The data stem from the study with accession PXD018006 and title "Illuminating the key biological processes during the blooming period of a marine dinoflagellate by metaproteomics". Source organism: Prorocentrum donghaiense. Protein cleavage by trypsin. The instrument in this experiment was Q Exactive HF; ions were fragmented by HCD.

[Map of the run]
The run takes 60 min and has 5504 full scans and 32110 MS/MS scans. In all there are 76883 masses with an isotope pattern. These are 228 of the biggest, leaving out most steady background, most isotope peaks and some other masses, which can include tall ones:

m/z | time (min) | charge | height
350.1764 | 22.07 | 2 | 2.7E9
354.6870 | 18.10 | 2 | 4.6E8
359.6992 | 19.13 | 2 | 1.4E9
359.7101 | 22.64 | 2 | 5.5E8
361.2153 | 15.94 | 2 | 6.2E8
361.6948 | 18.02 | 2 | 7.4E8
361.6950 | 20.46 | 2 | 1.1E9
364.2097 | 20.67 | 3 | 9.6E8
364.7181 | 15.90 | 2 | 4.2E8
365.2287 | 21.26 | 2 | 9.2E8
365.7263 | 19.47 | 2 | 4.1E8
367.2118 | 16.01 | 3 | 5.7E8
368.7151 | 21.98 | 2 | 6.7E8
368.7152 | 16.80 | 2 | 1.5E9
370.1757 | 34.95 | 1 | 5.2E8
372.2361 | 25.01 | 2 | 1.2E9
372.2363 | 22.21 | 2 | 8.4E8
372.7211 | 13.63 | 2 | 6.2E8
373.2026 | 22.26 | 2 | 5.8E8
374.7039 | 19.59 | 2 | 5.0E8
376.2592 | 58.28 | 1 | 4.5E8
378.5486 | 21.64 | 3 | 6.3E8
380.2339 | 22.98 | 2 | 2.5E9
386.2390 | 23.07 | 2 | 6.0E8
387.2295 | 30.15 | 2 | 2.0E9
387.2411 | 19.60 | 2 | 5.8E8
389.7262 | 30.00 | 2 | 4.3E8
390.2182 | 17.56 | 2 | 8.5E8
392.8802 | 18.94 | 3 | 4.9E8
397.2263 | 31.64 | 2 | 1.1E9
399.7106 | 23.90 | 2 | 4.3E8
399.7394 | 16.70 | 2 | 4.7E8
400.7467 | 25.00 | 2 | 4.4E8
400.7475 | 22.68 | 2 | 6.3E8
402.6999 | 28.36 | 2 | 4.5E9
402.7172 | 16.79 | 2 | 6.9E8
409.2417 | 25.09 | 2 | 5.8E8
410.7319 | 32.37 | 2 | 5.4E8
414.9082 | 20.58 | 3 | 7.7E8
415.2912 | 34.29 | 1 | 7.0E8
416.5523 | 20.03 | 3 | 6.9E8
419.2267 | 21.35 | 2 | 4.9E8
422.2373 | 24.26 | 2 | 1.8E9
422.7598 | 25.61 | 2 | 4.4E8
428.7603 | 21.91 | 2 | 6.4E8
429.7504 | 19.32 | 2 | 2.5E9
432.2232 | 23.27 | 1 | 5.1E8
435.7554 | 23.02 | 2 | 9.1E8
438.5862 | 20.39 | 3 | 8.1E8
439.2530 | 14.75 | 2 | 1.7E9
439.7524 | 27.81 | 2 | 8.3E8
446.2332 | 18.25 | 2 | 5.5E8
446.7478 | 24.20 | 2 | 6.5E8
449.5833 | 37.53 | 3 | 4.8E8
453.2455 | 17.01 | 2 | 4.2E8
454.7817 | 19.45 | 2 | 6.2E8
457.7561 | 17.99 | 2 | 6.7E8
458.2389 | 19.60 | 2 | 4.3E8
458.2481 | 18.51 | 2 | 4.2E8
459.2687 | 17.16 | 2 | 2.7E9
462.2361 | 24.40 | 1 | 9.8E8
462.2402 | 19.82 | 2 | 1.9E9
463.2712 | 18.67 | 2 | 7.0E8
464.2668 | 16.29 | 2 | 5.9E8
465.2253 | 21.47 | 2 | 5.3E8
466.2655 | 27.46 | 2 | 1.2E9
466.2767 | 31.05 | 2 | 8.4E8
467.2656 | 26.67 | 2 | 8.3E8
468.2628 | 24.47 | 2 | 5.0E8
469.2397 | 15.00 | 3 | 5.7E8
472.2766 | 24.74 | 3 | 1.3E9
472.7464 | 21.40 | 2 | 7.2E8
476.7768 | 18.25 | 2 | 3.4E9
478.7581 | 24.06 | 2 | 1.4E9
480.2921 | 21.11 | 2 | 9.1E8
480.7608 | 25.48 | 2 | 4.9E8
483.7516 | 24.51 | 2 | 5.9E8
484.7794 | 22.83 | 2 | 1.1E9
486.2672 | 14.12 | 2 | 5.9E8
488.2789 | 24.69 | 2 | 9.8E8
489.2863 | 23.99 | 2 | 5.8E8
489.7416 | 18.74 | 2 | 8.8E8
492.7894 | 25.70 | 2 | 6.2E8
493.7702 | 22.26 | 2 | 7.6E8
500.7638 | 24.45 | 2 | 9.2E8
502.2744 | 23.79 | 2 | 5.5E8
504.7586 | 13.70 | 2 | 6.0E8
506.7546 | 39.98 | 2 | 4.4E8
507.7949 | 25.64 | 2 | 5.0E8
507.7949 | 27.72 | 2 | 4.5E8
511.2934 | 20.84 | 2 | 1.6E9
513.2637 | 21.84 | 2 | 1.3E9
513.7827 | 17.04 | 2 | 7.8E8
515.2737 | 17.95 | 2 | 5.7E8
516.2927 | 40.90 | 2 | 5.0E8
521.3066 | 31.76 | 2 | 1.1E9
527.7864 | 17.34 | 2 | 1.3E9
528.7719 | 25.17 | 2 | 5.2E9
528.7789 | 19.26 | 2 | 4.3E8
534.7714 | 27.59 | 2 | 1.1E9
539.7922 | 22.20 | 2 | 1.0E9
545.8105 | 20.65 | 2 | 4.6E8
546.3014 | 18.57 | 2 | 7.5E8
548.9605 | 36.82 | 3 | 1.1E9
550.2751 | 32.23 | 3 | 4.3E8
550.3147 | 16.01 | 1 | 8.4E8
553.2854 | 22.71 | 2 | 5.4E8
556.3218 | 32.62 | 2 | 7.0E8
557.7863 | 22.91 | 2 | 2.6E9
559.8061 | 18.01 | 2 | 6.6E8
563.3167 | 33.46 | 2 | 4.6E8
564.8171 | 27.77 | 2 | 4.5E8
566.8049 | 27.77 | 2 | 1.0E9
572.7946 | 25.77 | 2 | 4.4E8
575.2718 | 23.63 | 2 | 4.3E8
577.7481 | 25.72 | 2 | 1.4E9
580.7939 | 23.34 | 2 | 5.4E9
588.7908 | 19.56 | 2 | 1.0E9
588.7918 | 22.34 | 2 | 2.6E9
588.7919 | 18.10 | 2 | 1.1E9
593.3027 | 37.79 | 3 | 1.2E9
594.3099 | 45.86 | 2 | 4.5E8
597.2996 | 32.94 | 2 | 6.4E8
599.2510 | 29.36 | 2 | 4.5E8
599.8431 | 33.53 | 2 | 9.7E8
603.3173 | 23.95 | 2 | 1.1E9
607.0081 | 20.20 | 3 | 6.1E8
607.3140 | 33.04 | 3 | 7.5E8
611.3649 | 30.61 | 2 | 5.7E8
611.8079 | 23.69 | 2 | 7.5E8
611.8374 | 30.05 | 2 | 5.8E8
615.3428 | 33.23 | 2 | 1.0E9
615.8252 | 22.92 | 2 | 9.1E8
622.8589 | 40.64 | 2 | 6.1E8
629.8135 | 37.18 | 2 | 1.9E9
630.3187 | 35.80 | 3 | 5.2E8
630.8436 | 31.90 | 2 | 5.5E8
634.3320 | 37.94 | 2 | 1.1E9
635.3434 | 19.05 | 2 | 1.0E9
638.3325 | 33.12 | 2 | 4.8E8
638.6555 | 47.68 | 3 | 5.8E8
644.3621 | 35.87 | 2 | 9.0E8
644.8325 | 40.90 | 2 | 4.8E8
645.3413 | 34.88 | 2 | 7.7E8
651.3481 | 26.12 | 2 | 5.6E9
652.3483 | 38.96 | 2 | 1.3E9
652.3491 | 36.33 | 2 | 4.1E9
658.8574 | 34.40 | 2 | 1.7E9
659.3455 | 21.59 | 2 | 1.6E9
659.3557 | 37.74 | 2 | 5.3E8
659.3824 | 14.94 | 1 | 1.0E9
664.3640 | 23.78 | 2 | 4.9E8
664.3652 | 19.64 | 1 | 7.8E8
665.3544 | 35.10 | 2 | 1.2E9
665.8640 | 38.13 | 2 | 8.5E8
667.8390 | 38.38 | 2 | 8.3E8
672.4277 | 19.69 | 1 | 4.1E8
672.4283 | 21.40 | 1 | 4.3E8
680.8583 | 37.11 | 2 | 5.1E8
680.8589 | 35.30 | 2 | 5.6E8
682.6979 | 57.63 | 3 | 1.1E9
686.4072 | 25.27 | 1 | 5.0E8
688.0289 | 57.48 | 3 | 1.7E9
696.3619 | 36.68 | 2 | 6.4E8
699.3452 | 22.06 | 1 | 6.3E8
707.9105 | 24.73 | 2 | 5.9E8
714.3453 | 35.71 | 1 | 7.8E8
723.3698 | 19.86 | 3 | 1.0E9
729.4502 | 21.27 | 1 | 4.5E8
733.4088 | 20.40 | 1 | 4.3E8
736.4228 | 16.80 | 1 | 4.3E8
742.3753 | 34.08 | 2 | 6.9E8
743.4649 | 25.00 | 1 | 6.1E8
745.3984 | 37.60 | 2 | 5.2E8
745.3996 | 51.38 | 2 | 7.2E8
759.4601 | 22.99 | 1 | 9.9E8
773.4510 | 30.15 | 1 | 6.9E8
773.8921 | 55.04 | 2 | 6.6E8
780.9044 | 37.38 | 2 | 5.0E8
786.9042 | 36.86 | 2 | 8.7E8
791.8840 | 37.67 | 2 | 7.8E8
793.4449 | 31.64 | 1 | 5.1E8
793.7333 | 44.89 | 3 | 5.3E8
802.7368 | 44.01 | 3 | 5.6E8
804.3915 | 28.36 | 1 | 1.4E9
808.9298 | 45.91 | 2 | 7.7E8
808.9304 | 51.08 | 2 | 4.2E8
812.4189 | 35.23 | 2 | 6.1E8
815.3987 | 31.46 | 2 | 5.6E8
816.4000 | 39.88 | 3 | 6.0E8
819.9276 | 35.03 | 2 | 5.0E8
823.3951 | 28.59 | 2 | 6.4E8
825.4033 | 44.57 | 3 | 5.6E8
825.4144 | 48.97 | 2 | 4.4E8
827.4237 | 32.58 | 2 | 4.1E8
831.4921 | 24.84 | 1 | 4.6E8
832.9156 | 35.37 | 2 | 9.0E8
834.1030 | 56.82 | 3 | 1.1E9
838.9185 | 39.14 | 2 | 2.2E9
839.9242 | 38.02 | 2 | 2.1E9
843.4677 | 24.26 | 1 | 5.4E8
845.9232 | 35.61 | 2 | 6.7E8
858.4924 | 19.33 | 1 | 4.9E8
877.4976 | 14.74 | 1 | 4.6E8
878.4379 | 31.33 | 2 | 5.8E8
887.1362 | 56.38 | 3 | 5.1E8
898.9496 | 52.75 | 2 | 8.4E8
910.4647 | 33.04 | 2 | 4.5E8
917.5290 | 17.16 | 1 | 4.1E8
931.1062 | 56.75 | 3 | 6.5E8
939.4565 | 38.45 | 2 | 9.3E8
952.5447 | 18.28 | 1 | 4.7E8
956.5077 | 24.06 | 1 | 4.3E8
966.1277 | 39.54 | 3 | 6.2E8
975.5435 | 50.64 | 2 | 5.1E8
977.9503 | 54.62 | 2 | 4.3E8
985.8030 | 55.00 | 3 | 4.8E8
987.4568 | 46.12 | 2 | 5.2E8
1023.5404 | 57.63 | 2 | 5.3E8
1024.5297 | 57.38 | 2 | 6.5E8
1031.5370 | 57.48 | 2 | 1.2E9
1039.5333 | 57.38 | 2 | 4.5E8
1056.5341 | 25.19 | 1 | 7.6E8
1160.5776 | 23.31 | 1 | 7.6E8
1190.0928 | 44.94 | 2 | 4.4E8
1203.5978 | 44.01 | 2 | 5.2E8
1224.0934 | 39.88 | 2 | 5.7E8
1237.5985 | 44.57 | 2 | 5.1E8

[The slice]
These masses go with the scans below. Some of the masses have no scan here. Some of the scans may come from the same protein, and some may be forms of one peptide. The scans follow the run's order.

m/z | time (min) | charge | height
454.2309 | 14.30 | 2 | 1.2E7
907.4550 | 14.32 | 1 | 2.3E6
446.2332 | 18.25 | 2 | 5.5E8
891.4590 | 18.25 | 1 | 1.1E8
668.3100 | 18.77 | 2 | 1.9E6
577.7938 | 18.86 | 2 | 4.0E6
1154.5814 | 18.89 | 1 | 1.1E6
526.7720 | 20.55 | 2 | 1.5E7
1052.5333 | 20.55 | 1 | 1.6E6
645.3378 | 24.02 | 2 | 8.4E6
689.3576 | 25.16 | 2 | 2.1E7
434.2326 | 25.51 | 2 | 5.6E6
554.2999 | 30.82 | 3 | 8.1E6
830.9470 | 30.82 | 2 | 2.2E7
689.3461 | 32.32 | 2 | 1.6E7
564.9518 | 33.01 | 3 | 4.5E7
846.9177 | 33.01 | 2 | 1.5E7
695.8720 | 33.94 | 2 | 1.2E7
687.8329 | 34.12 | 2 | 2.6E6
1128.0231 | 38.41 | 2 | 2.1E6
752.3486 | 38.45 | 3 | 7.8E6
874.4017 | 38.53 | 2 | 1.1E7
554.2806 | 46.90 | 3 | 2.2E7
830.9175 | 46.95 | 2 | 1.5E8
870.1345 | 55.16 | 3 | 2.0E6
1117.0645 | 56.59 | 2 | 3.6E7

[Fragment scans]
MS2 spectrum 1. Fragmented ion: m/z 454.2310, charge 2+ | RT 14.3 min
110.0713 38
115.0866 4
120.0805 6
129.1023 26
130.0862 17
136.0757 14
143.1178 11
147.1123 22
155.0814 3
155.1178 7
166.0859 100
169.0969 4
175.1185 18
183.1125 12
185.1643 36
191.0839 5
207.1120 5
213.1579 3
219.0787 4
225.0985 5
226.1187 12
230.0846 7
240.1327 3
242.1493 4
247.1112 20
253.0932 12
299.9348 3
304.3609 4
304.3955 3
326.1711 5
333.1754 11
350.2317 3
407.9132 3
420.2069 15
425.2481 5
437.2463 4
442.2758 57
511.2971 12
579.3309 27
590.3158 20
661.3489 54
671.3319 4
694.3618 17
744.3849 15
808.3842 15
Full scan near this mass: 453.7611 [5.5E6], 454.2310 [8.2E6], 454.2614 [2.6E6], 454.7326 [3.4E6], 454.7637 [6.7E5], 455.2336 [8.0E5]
Best candidate: VM[+15.9949]AGLSGEK
ID confidence: almost certain, 99%
Protein: Lactate/malate dehydrogenase C-terminal domain-containing protein (PCOR1329_LOCUS17916, A0ABN9R777, Prorocentrum cordatum)
Labelled peaks: 147.1123: y1, 333.1754: y3, 420.2069: y4, 590.3158: y6, 661.3489: y7, 808.3842: y8, 247.1112: b2, 129.1023: y1-H2O, 130.0862: y1-NH3, 744.3849: y8-CH4SO, 183.1125: b2-CH4SO, 242.1493: internal-AGL

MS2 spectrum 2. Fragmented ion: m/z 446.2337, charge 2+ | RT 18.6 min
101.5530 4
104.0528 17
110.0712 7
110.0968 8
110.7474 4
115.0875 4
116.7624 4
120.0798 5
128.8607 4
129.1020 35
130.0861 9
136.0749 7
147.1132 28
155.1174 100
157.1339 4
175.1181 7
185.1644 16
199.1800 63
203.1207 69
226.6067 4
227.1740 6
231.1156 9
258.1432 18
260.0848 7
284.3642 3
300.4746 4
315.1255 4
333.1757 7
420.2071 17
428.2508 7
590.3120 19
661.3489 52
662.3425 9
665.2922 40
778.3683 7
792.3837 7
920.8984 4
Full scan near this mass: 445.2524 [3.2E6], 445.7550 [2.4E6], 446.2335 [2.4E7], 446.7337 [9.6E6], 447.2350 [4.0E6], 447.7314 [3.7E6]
Relative to scan 1, the neutral mass is about 15.99 Da lighter. Recurring here: scan 1's y1, y3, y4, y6 and y7. Moved by the same mass: that scan's b2 to 231.1156, y8 to 792.3837.
Best candidate: VMAGLSGEK
ID confidence: almost certain, 99%
Protein: Lactate/malate dehydrogenase C-terminal domain-containing protein (PCOR1329_LOCUS17916, A0ABN9R777, Prorocentrum cordatum)
Labelled peaks: 147.1132: y1, 333.1757: y3, 420.2071: y4, 590.3120: y6, 661.3489: y7, 792.3837: y8, 231.1156: b2, 129.1020: y1-H2O, 130.0861: y1-NH3, 258.1432: y2-H2O, 203.1207: a2, 104.0528: M immonium

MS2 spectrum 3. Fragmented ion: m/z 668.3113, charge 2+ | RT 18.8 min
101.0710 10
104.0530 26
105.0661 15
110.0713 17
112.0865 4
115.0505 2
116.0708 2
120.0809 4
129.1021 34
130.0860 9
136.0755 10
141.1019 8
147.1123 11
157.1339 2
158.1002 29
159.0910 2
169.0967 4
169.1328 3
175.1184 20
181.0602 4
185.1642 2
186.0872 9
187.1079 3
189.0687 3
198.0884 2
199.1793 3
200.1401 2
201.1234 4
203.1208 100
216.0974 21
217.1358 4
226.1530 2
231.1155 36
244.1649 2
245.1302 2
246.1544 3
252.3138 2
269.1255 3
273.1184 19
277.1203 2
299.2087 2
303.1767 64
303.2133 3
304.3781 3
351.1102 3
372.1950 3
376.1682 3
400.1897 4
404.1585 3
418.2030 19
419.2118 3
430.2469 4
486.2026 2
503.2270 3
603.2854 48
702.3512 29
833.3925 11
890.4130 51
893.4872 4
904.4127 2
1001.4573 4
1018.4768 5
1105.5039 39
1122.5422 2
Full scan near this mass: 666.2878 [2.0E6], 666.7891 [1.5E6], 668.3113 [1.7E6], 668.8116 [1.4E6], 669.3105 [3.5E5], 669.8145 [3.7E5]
Best candidate: MVSQGMVGQN[+0.9840]GAR
ID confidence: almost certain, 99%
Protein: RuvB-like helicase (PCOR1329_LOCUS27677, A0ABN9S9B1, Prorocentrum cordatum)
Labelled peaks: 175.1184: y1, 246.1544: y2, 303.1767: y3, 418.2030: y4, 603.2854: y6, 702.3512: y7, 833.3925: y8, 890.4130: y9, 1018.4768: y10, 1105.5039: y11, 231.1155: b2, 503.2270: b5, 400.1897: y4-H2O, 486.2026: b5-NH3, 203.1208: a2, 169.0967: internal-VS-H2O, 186.0872: internal-QG, 187.1079: internal-VS, 189.0687: internal-GM, 198.0884: internal-SQ-H2O, 216.0974: internal-SQ, 273.1184: internal-SQG, 404.1585: internal-SQGM, 101.0710: Q immonium, 104.0530: M immonium, 112.0865: R-NH3 immonium

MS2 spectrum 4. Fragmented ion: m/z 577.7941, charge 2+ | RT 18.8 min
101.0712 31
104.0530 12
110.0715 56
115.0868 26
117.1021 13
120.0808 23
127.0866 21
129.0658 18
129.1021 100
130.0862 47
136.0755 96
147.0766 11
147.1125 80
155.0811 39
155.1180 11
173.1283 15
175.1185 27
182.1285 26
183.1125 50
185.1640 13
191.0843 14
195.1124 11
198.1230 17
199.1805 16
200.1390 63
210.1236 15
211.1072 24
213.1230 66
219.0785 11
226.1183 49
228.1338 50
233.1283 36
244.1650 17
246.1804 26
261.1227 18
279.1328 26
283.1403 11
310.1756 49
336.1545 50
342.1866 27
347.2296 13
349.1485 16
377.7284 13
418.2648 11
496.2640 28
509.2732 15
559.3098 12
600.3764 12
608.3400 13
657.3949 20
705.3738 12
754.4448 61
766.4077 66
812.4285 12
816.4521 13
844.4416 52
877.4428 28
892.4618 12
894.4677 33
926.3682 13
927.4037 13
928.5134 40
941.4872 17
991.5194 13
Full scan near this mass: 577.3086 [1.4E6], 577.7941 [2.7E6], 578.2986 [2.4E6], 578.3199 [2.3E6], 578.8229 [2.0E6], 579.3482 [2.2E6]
Best candidate: YPQGYQATVK
ID confidence: almost certain, 99%
Protein: DRBM domain-containing protein (PCOR1329_LOCUS8484, A0ABN9Q3K7, Prorocentrum cordatum)
Labelled peaks: 147.1125: y1, 246.1804: y2, 347.2296: y3, 418.2648: y4, 766.4077: y7, 894.4677: y8, 991.5194: y9, 496.2640: y9^2+, 261.1227: b2, 129.1021: y1-H2O, 130.0862: y1-NH3, 877.4428: y8-NH3, 233.1283: a2, 283.1403: internal-PQG, 349.1485: internal-QGY, 101.0712: Q immonium, 136.0755: Y immonium

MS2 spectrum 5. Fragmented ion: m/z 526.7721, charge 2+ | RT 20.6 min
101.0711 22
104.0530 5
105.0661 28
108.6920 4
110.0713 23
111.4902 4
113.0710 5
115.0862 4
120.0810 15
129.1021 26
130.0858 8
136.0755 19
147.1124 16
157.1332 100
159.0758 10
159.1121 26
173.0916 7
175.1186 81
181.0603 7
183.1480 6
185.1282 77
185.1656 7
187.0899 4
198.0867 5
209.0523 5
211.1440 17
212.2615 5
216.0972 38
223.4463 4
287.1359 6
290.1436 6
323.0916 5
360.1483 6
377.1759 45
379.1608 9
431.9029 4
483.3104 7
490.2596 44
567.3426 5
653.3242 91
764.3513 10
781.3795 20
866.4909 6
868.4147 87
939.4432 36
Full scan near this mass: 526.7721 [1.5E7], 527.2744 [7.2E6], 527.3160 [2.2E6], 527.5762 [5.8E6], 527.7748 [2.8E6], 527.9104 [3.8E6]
Best candidate: LASQYISDR
ID confidence: almost certain, 99%
Protein: a variant or close relative of Uncharacterized protein (PCOR1329_LOCUS976, A0ABN9PGR1, Prorocentrum cordatum)
Labelled peaks: 175.1186: y1, 290.1436: y2, 377.1759: y3, 490.2596: y4, 653.3242: y5, 781.3795: y6, 868.4147: y7, 939.4432: y8, 185.1282: b2, 360.1483: y3-NH3, 764.3513: y6-NH3, 157.1332: a2, 159.0758: internal-AS, 198.0867: internal-SQ-H2O, 216.0972: internal-SQ, 287.1359: internal-ASQ, 379.1608: internal-SQY, 101.0711: Q immonium, 136.0755: Y immonium

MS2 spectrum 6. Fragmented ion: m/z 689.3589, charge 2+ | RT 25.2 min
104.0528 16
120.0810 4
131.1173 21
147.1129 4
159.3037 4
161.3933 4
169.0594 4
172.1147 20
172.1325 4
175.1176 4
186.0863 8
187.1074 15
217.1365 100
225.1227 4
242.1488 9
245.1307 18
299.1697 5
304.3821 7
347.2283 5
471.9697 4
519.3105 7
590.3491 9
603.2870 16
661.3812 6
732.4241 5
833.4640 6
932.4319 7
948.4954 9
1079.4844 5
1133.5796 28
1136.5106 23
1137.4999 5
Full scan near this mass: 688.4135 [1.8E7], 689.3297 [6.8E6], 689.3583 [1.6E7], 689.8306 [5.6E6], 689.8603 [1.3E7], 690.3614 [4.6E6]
Best candidate: MIGQDTAAATASLK
ID confidence: almost certain, 99%
Protein: Uncharacterized protein (PCOR1329_LOCUS21781, A0ABN9RLA2, Prorocentrum cordatum)
Labelled peaks: 147.1129: y1, 347.2283: y3, 519.3105: y5, 590.3491: y6, 661.3812: y7, 732.4241: y8, 833.4640: y9, 948.4954: y10, 1133.5796: y12, 245.1307: b2, 217.1365: a2, 186.0863: internal-GQ, 299.1697: internal-IGQ, 104.0528: M immonium

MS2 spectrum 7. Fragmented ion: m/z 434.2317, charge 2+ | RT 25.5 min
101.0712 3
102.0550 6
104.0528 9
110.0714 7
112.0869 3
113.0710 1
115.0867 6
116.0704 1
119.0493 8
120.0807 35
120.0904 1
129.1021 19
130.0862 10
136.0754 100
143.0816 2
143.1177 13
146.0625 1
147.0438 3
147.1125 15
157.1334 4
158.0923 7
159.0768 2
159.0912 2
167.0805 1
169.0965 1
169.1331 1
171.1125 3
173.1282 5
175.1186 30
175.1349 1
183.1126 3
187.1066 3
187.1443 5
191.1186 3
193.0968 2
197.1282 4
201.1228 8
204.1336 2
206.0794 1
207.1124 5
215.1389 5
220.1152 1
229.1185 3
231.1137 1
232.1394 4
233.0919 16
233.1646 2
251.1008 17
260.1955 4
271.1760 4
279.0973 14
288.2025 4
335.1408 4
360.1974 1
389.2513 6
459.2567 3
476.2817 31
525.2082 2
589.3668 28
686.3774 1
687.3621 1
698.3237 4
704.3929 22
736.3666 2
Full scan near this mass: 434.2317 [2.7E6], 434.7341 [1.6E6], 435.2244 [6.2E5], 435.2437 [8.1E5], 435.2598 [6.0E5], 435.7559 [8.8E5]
Best candidate: YDISTLR
ID confidence: almost certain, 99%
Protein: Propionate--CoA ligase (PCOR1329_LOCUS18655, A0ABN9RCV4, Prorocentrum cordatum)
Labelled peaks: 175.1186: y1, 288.2025: y2, 389.2513: y3, 476.2817: y4, 589.3668: y5, 704.3929: y6, 279.0973: b2, 158.0923: y1-NH3, 271.1760: y2-NH3, 459.2567: y4-NH3, 686.3774: y6-H2O, 687.3621: y6-NH3, 251.1008: a2, 173.1282: internal-IS-CO, 183.1126: internal-IS-H2O, 187.1443: internal-TL-CO, 197.1282: internal-TL-H2O, 201.1228: internal-IS, 215.1389: internal-TL, 229.1185: internal-DI, 112.0869: R-NH3 immonium, 136.0754: Y immonium

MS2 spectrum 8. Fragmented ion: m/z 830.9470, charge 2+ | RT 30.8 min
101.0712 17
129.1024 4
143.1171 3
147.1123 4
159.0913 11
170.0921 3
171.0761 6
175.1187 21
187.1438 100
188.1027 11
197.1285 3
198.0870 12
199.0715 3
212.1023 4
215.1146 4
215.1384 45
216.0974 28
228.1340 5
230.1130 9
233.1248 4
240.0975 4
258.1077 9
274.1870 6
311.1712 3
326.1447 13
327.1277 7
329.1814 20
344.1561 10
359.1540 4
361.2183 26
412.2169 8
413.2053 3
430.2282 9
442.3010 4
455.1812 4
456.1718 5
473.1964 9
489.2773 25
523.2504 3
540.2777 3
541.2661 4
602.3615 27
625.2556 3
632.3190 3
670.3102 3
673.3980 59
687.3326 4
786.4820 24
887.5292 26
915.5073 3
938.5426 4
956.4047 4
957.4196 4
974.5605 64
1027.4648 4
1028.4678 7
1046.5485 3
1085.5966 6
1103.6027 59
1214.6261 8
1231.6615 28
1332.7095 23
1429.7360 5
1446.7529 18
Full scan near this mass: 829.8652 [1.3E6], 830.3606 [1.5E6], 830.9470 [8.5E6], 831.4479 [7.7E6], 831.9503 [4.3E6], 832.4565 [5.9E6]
Best candidate: TINTQESTIALQSVR
ID confidence: almost certain, 99%
Protein: Lsm14-like N-terminal domain-containing protein (PCOR1329_LOCUS79803, A0ABN9XU38, Prorocentrum cordatum)
Labelled peaks: 175.1187: y1, 274.1870: y2, 361.2183: y3, 489.2773: y4, 602.3615: y5, 673.3980: y6, 786.4820: y7, 887.5292: y8, 974.5605: y9, 1103.6027: y10, 1231.6615: y11, 1332.7095: y12, 1446.7529: y13, 215.1384: b2, 329.1814: b3, 430.2282: b4, 687.3326: b6, 1085.5966: y10-H2O, 1214.6261: y11-NH3, 1429.7360: y13-NH3, 197.1285: b2-H2O, 311.1712: b3-H2O, 412.2169: b4-H2O, 413.2053: b4-NH3, 540.2777: b5-H2O, 541.2661: b5-NH3, 187.1438: a2, 188.1027: internal-NT-CO, 198.0870: internal-NT-H2O, 212.1023: internal-TQ-H2O, 216.0974: internal-NT, 228.1340: internal-IN, 230.1130: internal-TQ, 240.0975: internal-QE-H2O, 258.1077: internal-QE, 326.1447: internal-NTQ-H2O, 344.1561: internal-NTQ, 359.1540: internal-TQE, 473.1964: internal-NTQE, 101.0712: Q immonium

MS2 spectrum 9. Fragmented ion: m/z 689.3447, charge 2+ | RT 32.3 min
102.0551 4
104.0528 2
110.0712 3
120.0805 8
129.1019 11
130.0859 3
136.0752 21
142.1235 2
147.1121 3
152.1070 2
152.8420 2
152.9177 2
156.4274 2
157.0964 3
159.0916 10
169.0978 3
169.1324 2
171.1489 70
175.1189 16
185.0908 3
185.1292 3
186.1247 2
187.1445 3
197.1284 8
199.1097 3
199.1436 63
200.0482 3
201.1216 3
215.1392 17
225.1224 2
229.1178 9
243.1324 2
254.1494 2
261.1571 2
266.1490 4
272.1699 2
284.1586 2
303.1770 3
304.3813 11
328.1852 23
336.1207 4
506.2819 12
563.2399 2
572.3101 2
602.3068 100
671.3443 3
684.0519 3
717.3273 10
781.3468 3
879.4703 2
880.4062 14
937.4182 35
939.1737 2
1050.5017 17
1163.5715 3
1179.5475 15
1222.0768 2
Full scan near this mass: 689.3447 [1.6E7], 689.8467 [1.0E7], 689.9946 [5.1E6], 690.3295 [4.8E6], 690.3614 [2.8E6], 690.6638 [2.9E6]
Best candidate: VVELGYDPAMGAR
ID confidence: almost certain, 99%
Protein: a variant or close relative of Uncharacterized protein (PCOR1329_LOCUS976, A0ABN9PGR1, Prorocentrum cordatum)
Labelled peaks: 175.1189: y1, 303.1770: y3, 602.3068: y6, 717.3273: y7, 937.4182: y9, 1050.5017: y10, 1179.5475: y11, 199.1436: b2, 328.1852: b3, 171.1489: a2, 169.0978: internal-PA, 201.1216: internal-VE-CO, 215.1392: internal-EL-CO, 225.1224: internal-EL-H2O, 229.1178: internal-VE, 243.1324: internal-EL, 336.1207: internal-GYD, 102.0551: E immonium, 104.0528: M immonium, 136.0752: Y immonium

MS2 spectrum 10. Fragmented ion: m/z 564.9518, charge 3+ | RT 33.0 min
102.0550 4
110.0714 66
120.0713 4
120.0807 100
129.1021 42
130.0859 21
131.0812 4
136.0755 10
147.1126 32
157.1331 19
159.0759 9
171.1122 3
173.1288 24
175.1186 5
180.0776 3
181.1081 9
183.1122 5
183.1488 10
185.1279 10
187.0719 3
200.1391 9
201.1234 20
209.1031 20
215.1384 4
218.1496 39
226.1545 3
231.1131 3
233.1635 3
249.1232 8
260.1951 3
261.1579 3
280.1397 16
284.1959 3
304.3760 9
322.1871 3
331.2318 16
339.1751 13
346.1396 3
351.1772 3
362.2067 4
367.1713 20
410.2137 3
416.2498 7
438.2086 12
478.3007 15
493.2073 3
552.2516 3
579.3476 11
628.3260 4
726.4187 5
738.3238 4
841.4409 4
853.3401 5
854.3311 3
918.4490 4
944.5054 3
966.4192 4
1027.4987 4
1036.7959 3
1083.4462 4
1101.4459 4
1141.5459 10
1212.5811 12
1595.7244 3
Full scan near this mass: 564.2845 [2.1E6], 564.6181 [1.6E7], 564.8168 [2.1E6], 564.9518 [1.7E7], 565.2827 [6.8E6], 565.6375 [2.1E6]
Best candidate: ISAAHANGEDFTFLAK at M+1
ID confidence: almost certain, 99%
Protein: Phosphoribosyl-AMP cyclohydrolase (PCOR1329_LOCUS24977, A0ABN9RYV1, Prorocentrum cordatum)
Labelled peaks: 147.1126: y1, 218.1496: y2, 331.2318: y3, 478.3007: y4, 579.3476: y5, 726.4187: y6, 841.4409: y7, 1027.4987: y9, 1141.5459: y10, 1212.5811: y11, 201.1234: b2, 966.4192: b10, 129.1021: y1-H2O, 130.0859: y1-NH3, 200.1391: y2-H2O, 183.1122: b2-H2O, 173.1288: a2, 131.0812: internal-SA-CO, 157.1331: internal-LA-CO, 159.0759: internal-SA, 181.1081: internal-AH-CO, 185.1279: internal-LA, 187.0719: internal-GE, 209.1031: internal-AH, 231.1131: internal-FT-H2O, 233.1635: internal-FL-CO, 249.1232: internal-FT, 261.1579: internal-FL, 280.1397: internal-AAH, 351.1772: internal-AAHA, 362.2067: internal-TFL, 367.1713: internal-SAAH, 102.0550: E immonium, 110.0714: H immonium, 120.0807: F immonium

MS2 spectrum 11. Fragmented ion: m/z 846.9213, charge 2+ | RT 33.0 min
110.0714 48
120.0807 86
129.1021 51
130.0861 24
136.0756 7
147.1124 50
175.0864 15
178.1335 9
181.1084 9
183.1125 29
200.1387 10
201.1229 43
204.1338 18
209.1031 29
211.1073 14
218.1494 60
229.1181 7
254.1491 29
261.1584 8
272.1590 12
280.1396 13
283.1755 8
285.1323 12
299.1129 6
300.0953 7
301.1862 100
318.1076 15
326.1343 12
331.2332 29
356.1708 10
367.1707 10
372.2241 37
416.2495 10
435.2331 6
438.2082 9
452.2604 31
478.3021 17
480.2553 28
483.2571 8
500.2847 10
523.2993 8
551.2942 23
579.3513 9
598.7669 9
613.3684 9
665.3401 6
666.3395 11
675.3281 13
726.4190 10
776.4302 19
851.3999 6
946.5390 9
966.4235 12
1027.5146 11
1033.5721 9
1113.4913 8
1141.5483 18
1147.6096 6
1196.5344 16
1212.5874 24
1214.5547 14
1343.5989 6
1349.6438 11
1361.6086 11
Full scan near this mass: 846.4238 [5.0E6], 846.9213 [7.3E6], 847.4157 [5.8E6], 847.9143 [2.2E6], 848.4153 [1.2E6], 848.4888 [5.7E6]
Best candidate: ISAAHANGEDFTFLAK at M+1
ID confidence: almost certain, 99%
Protein: Phosphoribosyl-AMP cyclohydrolase (PCOR1329_LOCUS24977, A0ABN9RYV1, Prorocentrum cordatum)
Labelled peaks: 147.1124: y1, 218.1494: y2, 331.2332: y3, 478.3021: y4, 579.3513: y5, 726.4190: y6, 1027.5146: y9, 1141.5483: y10, 1212.5874: y11, 1349.6438: y12, 675.3281: y12^2+, 201.1229: b2, 272.1590: b3, 480.2553: b5, 551.2942: b6, 665.3401: b7, 851.3999: b9, 966.4235: b10, 1113.4913: b11, 1361.6086: b13, 129.1021: y1-H2O, 130.0861: y1-NH3, 200.1387: y2-H2O, 183.1125: b2-H2O, 254.1491: b3-H2O, 1196.5344: b12-H2O, 598.7669: b12-H2O^2+, 1343.5989: b13-H2O, 452.2604: a5, 523.2993: a6, 181.1084: internal-AH-CO, 209.1031: internal-AH, 261.1584: internal-FL, 280.1396: internal-AAH, 367.1707: internal-SAAH, 110.0714: H immonium, 120.0807: F immonium, 666.3395: b7 isotope

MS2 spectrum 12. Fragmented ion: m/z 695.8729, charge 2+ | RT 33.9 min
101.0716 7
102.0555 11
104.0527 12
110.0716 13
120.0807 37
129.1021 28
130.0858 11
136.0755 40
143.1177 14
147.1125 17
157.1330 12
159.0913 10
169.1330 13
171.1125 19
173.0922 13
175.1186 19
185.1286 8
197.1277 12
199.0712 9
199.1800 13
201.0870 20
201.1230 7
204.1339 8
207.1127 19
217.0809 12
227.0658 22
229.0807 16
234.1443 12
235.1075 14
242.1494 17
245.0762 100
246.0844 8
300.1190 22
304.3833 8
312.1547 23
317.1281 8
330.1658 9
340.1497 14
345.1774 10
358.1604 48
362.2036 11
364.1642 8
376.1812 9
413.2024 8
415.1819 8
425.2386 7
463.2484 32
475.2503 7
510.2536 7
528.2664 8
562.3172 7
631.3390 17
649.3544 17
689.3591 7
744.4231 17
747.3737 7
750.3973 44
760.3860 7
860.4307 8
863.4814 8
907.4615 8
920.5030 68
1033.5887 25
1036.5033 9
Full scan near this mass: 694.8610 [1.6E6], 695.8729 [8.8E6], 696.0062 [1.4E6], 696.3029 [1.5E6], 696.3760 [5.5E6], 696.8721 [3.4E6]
Best candidate: EDIIGITSVTQSK
ID confidence: almost certain, 99%
Protein: Uncharacterized protein (PCOR1329_LOCUS30748, A0ABN9SM18, Prorocentrum cordatum)
Labelled peaks: 147.1125: y1, 234.1443: y2, 362.2036: y3, 463.2484: y4, 562.3172: y5, 649.3544: y6, 750.3973: y7, 863.4814: y8, 920.5030: y9, 1033.5887: y10, 245.0762: b2, 358.1604: b3, 528.2664: b5, 129.1021: y1-H2O, 130.0858: y1-NH3, 345.1774: y3-NH3, 631.3390: y6-H2O, 227.0658: b2-H2O, 340.1497: b3-H2O, 510.2536: b5-H2O, 102.0555: a1, 217.0809: a2, 330.1658: a3, 143.1177: internal-IG-CO, 171.1125: internal-IG, 201.1230: internal-VT, 101.0716: Q immonium

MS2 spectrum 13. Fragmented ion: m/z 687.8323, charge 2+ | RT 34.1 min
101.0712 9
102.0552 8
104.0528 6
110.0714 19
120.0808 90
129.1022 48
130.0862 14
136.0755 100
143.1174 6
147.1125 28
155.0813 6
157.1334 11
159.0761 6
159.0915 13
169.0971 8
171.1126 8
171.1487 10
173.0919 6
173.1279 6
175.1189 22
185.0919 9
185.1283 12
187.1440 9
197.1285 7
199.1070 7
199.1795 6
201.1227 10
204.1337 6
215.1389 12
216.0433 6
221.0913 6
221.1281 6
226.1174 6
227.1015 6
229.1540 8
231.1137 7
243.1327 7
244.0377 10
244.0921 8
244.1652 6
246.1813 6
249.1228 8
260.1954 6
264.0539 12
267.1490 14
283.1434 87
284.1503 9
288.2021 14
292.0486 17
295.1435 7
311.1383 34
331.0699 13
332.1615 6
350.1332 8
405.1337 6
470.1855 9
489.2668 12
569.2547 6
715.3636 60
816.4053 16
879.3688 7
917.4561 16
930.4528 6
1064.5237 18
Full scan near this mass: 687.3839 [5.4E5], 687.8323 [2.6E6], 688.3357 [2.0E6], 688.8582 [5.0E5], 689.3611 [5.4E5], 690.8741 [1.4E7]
Best candidate: YFFTTPEGGEVK
ID confidence: almost certain, 99%
Protein: Phosphoribosyl-AMP cyclohydrolase (PCOR1329_LOCUS24977, A0ABN9RYV1, Prorocentrum cordatum)
Labelled peaks: 147.1125: y1, 246.1813: y2, 489.2668: y5, 715.3636: y7, 816.4053: y8, 917.4561: y9, 1064.5237: y10, 311.1383: b2, 129.1022: y1-H2O, 130.0862: y1-NH3, 229.1540: y2-NH3, 283.1434: a2, 171.1126: internal-TP-CO, 199.1070: internal-TP, 221.1281: internal-FT-CO, 227.1015: internal-PE, 231.1137: internal-FT-H2O, 244.0921: internal-EGG, 249.1228: internal-FT, 267.1490: internal-FF-CO, 295.1435: internal-FF, 470.1855: internal-PEGGE, 569.2547: internal-PEGGEV, 102.0552: E immonium, 120.0808: F immonium, 136.0755: Y immonium

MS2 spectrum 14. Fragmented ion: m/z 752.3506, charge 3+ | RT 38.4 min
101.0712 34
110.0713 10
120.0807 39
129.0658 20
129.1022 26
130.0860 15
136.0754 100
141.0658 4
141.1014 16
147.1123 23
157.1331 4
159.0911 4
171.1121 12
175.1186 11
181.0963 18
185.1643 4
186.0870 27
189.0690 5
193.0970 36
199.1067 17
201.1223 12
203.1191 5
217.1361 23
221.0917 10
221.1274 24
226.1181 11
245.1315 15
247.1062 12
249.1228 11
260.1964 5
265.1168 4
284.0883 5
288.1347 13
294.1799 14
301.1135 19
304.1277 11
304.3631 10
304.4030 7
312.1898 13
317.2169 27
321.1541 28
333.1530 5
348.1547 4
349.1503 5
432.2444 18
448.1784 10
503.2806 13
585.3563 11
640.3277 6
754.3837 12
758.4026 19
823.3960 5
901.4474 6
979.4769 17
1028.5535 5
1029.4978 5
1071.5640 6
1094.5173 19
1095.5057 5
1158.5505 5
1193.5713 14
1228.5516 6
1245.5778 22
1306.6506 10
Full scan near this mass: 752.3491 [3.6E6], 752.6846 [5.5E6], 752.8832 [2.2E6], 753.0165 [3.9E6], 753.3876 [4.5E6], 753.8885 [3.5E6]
Best candidate: GAGYTFGQDISEQFNHAN[+0.9840]GLK
ID confidence: almost certain, 99%
Protein: Serine/threonine-protein phosphatase (PCOR1329_LOCUS44099, A0ABN9U1M4, Prorocentrum cordatum)
Labelled peaks: 147.1123: y1, 260.1964: y2, 317.2169: y3, 432.2444: y4, 503.2806: y5, 754.3837: y7, 901.4474: y8, 1029.4978: y9, 1158.5505: y10, 1245.5778: y11, 129.0658: b2, 186.0870: b3, 349.1503: b4, 129.1022: y1-H2O, 130.0860: y1-NH3, 1228.5516: y11-NH3, 101.0712: a2, 321.1541: a4, 171.1121: internal-GL, 193.0970: internal-GY-CO, 201.1223: internal-IS, 221.0917: internal-GY, 221.1274: internal-TF-CO, 247.1062: internal-YT-H2O, 249.1228: internal-TF, 265.1168: internal-YT, 301.1135: internal-GQD, 333.1530: internal-FGQ, 448.1784: internal-FGQD, 110.0713: H immonium, 120.0807: F immonium, 136.0754: Y immonium

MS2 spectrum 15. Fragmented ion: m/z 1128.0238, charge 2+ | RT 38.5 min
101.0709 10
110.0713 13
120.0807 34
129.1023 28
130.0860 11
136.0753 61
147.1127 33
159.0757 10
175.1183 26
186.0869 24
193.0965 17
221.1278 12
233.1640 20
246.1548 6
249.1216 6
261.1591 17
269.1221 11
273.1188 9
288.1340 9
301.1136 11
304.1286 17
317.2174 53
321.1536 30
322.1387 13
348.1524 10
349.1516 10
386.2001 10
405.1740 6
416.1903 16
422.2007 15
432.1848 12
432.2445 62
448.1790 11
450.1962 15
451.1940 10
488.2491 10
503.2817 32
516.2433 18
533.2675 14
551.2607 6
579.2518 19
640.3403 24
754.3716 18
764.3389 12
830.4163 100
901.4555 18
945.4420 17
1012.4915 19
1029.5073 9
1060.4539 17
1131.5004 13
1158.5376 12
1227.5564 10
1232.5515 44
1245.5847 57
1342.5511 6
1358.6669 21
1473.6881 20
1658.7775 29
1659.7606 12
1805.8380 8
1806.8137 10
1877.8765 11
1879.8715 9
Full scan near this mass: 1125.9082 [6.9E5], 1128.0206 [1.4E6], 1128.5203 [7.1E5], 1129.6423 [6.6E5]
Same neutral mass as scan 14, at another charge and at about the same time. Shared peaks include that scan's b4, y1, y3, y4, y5, y8, y9 and y11.
Best candidate: GAGYTFGQDISEQFNHAN[+0.9840]GLK
ID confidence: almost certain, 99%
Protein: Serine/threonine-protein phosphatase (PCOR1329_LOCUS44099, A0ABN9U1M4, Prorocentrum cordatum)
Labelled peaks: 147.1127: y1, 317.2174: y3, 432.2445: y4, 503.2817: y5, 640.3403: y6, 901.4555: y8, 1029.5073: y9, 1245.5847: y11, 1358.6669: y12, 1473.6881: y13, 1658.7775: y15, 1805.8380: y16, 186.0869: b3, 349.1516: b4, 450.1962: b5, 129.1023: y1-H2O, 130.0860: y1-NH3, 1012.4915: y9-NH3, 945.4420: y17-NH3^2+, 432.1848: b5-H2O, 579.2518: b6-H2O, 764.3389: b8-H2O, 101.0709: a2, 321.1536: a4, 422.2007: a5, 221.1278: internal-TF-CO, 249.1216: internal-TF, 301.1136: internal-GQD, 304.1286: internal-GYT-H2O, 322.1387: internal-GYT, 405.1740: internal-EQF, 448.1790: internal-FGQD, 110.0713: H immonium, 120.0807: F immonium, 136.0753: Y immonium

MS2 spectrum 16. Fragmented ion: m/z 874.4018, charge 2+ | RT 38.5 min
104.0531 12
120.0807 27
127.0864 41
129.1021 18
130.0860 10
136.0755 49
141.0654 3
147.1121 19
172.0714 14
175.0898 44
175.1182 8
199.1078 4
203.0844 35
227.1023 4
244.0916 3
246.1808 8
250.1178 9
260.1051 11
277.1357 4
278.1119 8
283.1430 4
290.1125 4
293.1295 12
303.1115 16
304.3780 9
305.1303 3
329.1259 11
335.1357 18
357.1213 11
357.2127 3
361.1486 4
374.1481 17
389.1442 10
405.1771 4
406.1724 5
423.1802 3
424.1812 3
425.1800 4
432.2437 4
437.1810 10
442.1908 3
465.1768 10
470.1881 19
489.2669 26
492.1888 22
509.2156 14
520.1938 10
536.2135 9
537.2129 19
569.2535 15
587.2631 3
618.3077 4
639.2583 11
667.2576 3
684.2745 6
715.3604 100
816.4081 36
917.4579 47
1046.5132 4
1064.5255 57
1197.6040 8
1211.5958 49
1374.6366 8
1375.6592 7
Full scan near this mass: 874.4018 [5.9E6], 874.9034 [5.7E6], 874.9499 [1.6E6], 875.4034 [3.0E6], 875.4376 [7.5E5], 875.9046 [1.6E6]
Relative to scan 13, the neutral mass is about 373.14 Da heavier. Shared peaks include that scan's y1, y2, y5, y7, y8, y9 and y10. Shifted by that mass: that scan's b2 to 684.2745 (b6 here).
Best candidate: AMGNYFFTTPEGGEVK
ID confidence: almost certain, 99%
Protein: Phosphoribosyl-AMP cyclohydrolase (PCOR1329_LOCUS24977, A0ABN9RYV1, Prorocentrum cordatum)
Labelled peaks: 147.1121: y1, 246.1808: y2, 432.2437: y4, 489.2669: y5, 618.3077: y6, 715.3604: y7, 816.4081: y8, 917.4579: y9, 1064.5255: y10, 1211.5958: y11, 1374.6366: y12, 203.0844: b2, 260.1051: b3, 374.1481: b4, 537.2129: b5, 684.2745: b6, 129.1021: y1-H2O, 130.0860: y1-NH3, 357.2127: y3-H2O, 1046.5132: y10-H2O, 357.1213: b4-NH3, 667.2576: b6-NH3, 175.0898: a2, 509.2156: a5, 172.0714: internal-GN, 199.1078: internal-TP, 227.1023: internal-PE, 244.0916: internal-EGG, 250.1178: internal-NY-CO, 278.1119: internal-NY, 303.1115: internal-MGN, 335.1357: internal-GNY, 425.1800: internal-NYF, 470.1881: internal-PEGGE, 569.2535: internal-PEGGEV, 104.0531: M immonium, 120.0807: F immonium, 136.0755: Y immonium

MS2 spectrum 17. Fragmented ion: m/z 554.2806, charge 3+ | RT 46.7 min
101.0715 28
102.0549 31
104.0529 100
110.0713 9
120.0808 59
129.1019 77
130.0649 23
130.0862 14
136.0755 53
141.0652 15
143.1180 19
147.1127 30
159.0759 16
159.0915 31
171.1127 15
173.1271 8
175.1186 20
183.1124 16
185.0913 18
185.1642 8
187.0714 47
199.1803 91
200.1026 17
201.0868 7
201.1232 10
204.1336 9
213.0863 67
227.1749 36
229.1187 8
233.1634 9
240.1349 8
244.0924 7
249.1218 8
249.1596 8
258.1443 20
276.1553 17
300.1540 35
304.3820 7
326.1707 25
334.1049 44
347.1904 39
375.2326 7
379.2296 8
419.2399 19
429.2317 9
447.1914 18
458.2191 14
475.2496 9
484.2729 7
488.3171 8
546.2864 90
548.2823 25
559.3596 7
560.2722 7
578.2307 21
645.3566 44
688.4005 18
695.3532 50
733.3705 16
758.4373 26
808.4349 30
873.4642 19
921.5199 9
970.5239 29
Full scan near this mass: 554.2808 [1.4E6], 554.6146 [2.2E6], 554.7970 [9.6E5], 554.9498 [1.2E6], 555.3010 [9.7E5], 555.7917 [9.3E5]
Best candidate: LISDMMPDLVAQAEK
ID confidence: almost certain, 99%
Protein: Lactate/malate dehydrogenase C-terminal domain-containing protein (PCOR1329_LOCUS17916, A0ABN9R777, Prorocentrum cordatum)
Labelled peaks: 147.1127: y1, 276.1553: y2, 347.1904: y3, 475.2496: y4, 546.2864: y5, 645.3566: y6, 758.4373: y7, 873.4642: y8, 970.5239: y9, 227.1749: b2, 429.2317: b4, 560.2722: b5, 129.1019: y1-H2O, 130.0862: y1-NH3, 258.1443: y2-H2O, 458.2191: y4-NH3, 199.1803: a2, 548.2823: parent-H2O^3+, 326.1707: internal-PDL, 334.1049: internal-SDM, 447.1914: internal-ISDM, 101.0715: Q immonium, 102.0549: E immonium, 104.0529: M immonium

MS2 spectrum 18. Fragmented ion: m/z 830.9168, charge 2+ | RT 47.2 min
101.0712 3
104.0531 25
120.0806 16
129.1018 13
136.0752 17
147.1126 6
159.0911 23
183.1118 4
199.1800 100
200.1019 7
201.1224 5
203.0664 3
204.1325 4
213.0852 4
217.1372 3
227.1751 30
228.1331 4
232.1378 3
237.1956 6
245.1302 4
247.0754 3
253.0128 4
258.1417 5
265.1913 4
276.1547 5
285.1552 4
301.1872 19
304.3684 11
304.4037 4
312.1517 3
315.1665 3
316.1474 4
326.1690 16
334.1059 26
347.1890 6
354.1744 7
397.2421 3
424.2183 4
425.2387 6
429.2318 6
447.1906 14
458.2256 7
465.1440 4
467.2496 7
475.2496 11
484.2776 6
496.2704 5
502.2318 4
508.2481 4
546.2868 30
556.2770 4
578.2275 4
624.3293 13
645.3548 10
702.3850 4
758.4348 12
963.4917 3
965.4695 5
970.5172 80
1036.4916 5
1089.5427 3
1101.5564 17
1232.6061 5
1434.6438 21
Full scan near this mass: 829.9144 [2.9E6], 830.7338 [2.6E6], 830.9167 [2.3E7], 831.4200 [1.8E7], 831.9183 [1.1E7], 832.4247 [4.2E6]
The same neutral mass as scan 17, in a different charge state and at about the same time. The peaks in common include that scan's y1, y2, y3, y4, y5, y6, y7 and y9.
Best candidate: LISDMMPDLVAQAEK
ID confidence: almost certain, 99%
Protein: Lactate/malate dehydrogenase C-terminal domain-containing protein (PCOR1329_LOCUS17916, A0ABN9R777, Prorocentrum cordatum)
Labelled peaks: 147.1126: y1, 276.1547: y2, 347.1890: y3, 475.2496: y4, 546.2868: y5, 645.3548: y6, 758.4348: y7, 970.5172: y9, 1101.5564: y10, 1232.6061: y11, 1434.6438: y13, 227.1751: b2, 429.2318: b4, 129.1018: y1-H2O, 258.1417: y2-H2O, 458.2256: y4-NH3, 199.1800: a2, 183.1118: internal-IS-H2O, 200.1019: internal-AQ, 201.1224: internal-IS, 203.0664: internal-SD, 213.0852: internal-PD, 247.0754: internal-DM, 316.1474: internal-ISD, 326.1690: internal-PDL, 334.1059: internal-SDM, 425.2387: internal-PDLV, 447.1906: internal-ISDM, 465.1440: internal-SDMM, 624.3293: internal-PDLVAQ, 101.0712: Q immonium, 104.0531: M immonium

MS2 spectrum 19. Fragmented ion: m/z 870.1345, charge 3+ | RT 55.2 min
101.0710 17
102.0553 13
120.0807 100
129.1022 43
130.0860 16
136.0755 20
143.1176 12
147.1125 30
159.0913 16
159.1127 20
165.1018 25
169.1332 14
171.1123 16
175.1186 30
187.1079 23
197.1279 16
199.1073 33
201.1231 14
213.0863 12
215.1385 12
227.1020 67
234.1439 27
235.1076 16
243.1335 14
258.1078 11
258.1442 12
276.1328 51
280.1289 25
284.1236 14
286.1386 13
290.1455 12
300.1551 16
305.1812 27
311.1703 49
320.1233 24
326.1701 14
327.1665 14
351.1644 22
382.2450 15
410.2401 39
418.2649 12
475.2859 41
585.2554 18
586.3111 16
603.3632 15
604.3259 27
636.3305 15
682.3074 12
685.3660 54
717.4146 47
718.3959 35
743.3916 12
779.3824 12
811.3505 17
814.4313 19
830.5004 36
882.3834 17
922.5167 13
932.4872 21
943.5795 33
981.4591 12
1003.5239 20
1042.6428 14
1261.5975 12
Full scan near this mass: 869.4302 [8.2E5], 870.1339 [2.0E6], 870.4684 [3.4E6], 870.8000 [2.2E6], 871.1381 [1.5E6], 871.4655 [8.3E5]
Best candidate: FQPVNVPEPTQEEAVLILEGLASK
ID confidence: almost certain, 99%
Protein: a variant or close relative of Uncharacterized protein (PCOR1329_LOCUS976, A0ABN9PGR1, Prorocentrum cordatum)
Labelled peaks: 147.1125: y1, 234.1439: y2, 305.1812: y3, 418.2649: y4, 475.2859: y5, 604.3259: y6, 717.4146: y7, 830.5004: y8, 943.5795: y9, 1042.6428: y10, 276.1328: b2, 685.3660: b6, 129.1022: y1-H2O, 130.0860: y1-NH3, 201.1231: y4-NH3^2+, 300.1551: internal-EAV, 311.1703: internal-PVN, 326.1701: internal-VPE, 327.1665: internal-PTQ, 410.2401: internal-PVNV, 636.3305: internal-PVNVPE, 101.0710: Q immonium, 102.0553: E immonium, 120.0807: F immonium

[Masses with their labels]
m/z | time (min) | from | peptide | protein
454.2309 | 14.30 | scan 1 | VM[+15.9949]AGLSGEK | Lactate/malate dehydrogenase C-terminal domain-containing protein (A0ABN9R777)
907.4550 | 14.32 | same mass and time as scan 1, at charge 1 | VM[+15.9949]AGLSGEK | Lactate/malate dehydrogenase C-terminal domain-containing protein (A0ABN9R777)
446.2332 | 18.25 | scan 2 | VMAGLSGEK | Lactate/malate dehydrogenase C-terminal domain-containing protein (A0ABN9R777)
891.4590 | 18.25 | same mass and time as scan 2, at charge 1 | VMAGLSGEK | Lactate/malate dehydrogenase C-terminal domain-containing protein (A0ABN9R777)
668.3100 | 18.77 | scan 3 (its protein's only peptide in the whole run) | MVSQGMVGQN[+0.9840]GAR | RuvB-like helicase (A0ABN9S9B1) (rests on one peptide)
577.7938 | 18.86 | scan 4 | YPQGYQATVK | DRBM domain-containing protein (A0ABN9Q3K7)
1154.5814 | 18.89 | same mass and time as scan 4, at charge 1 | YPQGYQATVK | DRBM domain-containing protein (A0ABN9Q3K7)
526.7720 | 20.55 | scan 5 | LASQYISDR | a variant or close relative of Uncharacterized protein (A0ABN9PGR1)
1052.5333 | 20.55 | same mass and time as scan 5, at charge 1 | LASQYISDR | a variant or close relative of Uncharacterized protein (A0ABN9PGR1)
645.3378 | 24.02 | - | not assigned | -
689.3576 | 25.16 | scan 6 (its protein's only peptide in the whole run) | MIGQDTAAATASLK | Uncharacterized protein (A0ABN9RLA2) (rests on one peptide)
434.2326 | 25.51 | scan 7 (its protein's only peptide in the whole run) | YDISTLR | Propionate--CoA ligase (A0ABN9RCV4) (rests on one peptide)
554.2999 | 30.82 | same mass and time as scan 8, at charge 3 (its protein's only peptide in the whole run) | TINTQESTIALQSVR | Lsm14-like N-terminal domain-containing protein (A0ABN9XU38) (rests on one peptide)
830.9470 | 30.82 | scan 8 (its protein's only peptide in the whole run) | TINTQESTIALQSVR | Lsm14-like N-terminal domain-containing protein (A0ABN9XU38) (rests on one peptide)
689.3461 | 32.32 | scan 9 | VVELGYDPAMGAR | a variant or close relative of Uncharacterized protein (A0ABN9PGR1)
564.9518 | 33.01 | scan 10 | ISAAHANGEDFTFLAK at M+1 | Phosphoribosyl-AMP cyclohydrolase (A0ABN9RYV1)
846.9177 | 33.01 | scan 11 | ISAAHANGEDFTFLAK at M+1 | Phosphoribosyl-AMP cyclohydrolase (A0ABN9RYV1)
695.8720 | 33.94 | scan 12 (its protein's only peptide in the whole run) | EDIIGITSVTQSK | Uncharacterized protein (A0ABN9SM18) (rests on one peptide)
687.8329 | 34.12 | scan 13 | YFFTTPEGGEVK | Phosphoribosyl-AMP cyclohydrolase (A0ABN9RYV1)
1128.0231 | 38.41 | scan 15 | GAGYTFGQDISEQFNHAN[+0.9840]GLK | Serine/threonine-protein phosphatase (A0ABN9U1M4)
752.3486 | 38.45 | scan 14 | GAGYTFGQDISEQFNHAN[+0.9840]GLK | Serine/threonine-protein phosphatase (A0ABN9U1M4)
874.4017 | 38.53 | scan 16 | AMGNYFFTTPEGGEVK | Phosphoribosyl-AMP cyclohydrolase (A0ABN9RYV1)
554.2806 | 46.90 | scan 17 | LISDMMPDLVAQAEK | Lactate/malate dehydrogenase C-terminal domain-containing protein (A0ABN9R777)
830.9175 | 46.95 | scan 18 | LISDMMPDLVAQAEK | Lactate/malate dehydrogenase C-terminal domain-containing protein (A0ABN9R777)
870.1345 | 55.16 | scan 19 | FQPVNVPEPTQEEAVLILEGLASK | a variant or close relative of Uncharacterized protein (A0ABN9PGR1)
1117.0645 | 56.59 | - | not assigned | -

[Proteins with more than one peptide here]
- Scans 1, 2, 17 and 18: 2 peptides of Lactate/malate dehydrogenase C-terminal domain-containing protein (PCOR1329_LOCUS17916, A0ABN9R777, Prorocentrum cordatum). These scans cover residues 12-20 and 66-80 of its 89 residues.
- Scans 5, 9 and 19: 3 peptides of Uncharacterized protein (PCOR1329_LOCUS976, A0ABN9PGR1, Prorocentrum cordatum) or of its close relatives.
- Scans 10, 11, 13 and 16: 3 peptides of Phosphoribosyl-AMP cyclohydrolase (PCOR1329_LOCUS24977, A0ABN9RYV1, Prorocentrum cordatum). These scans cover residues 141-156 and 230-245 of its 433 residues.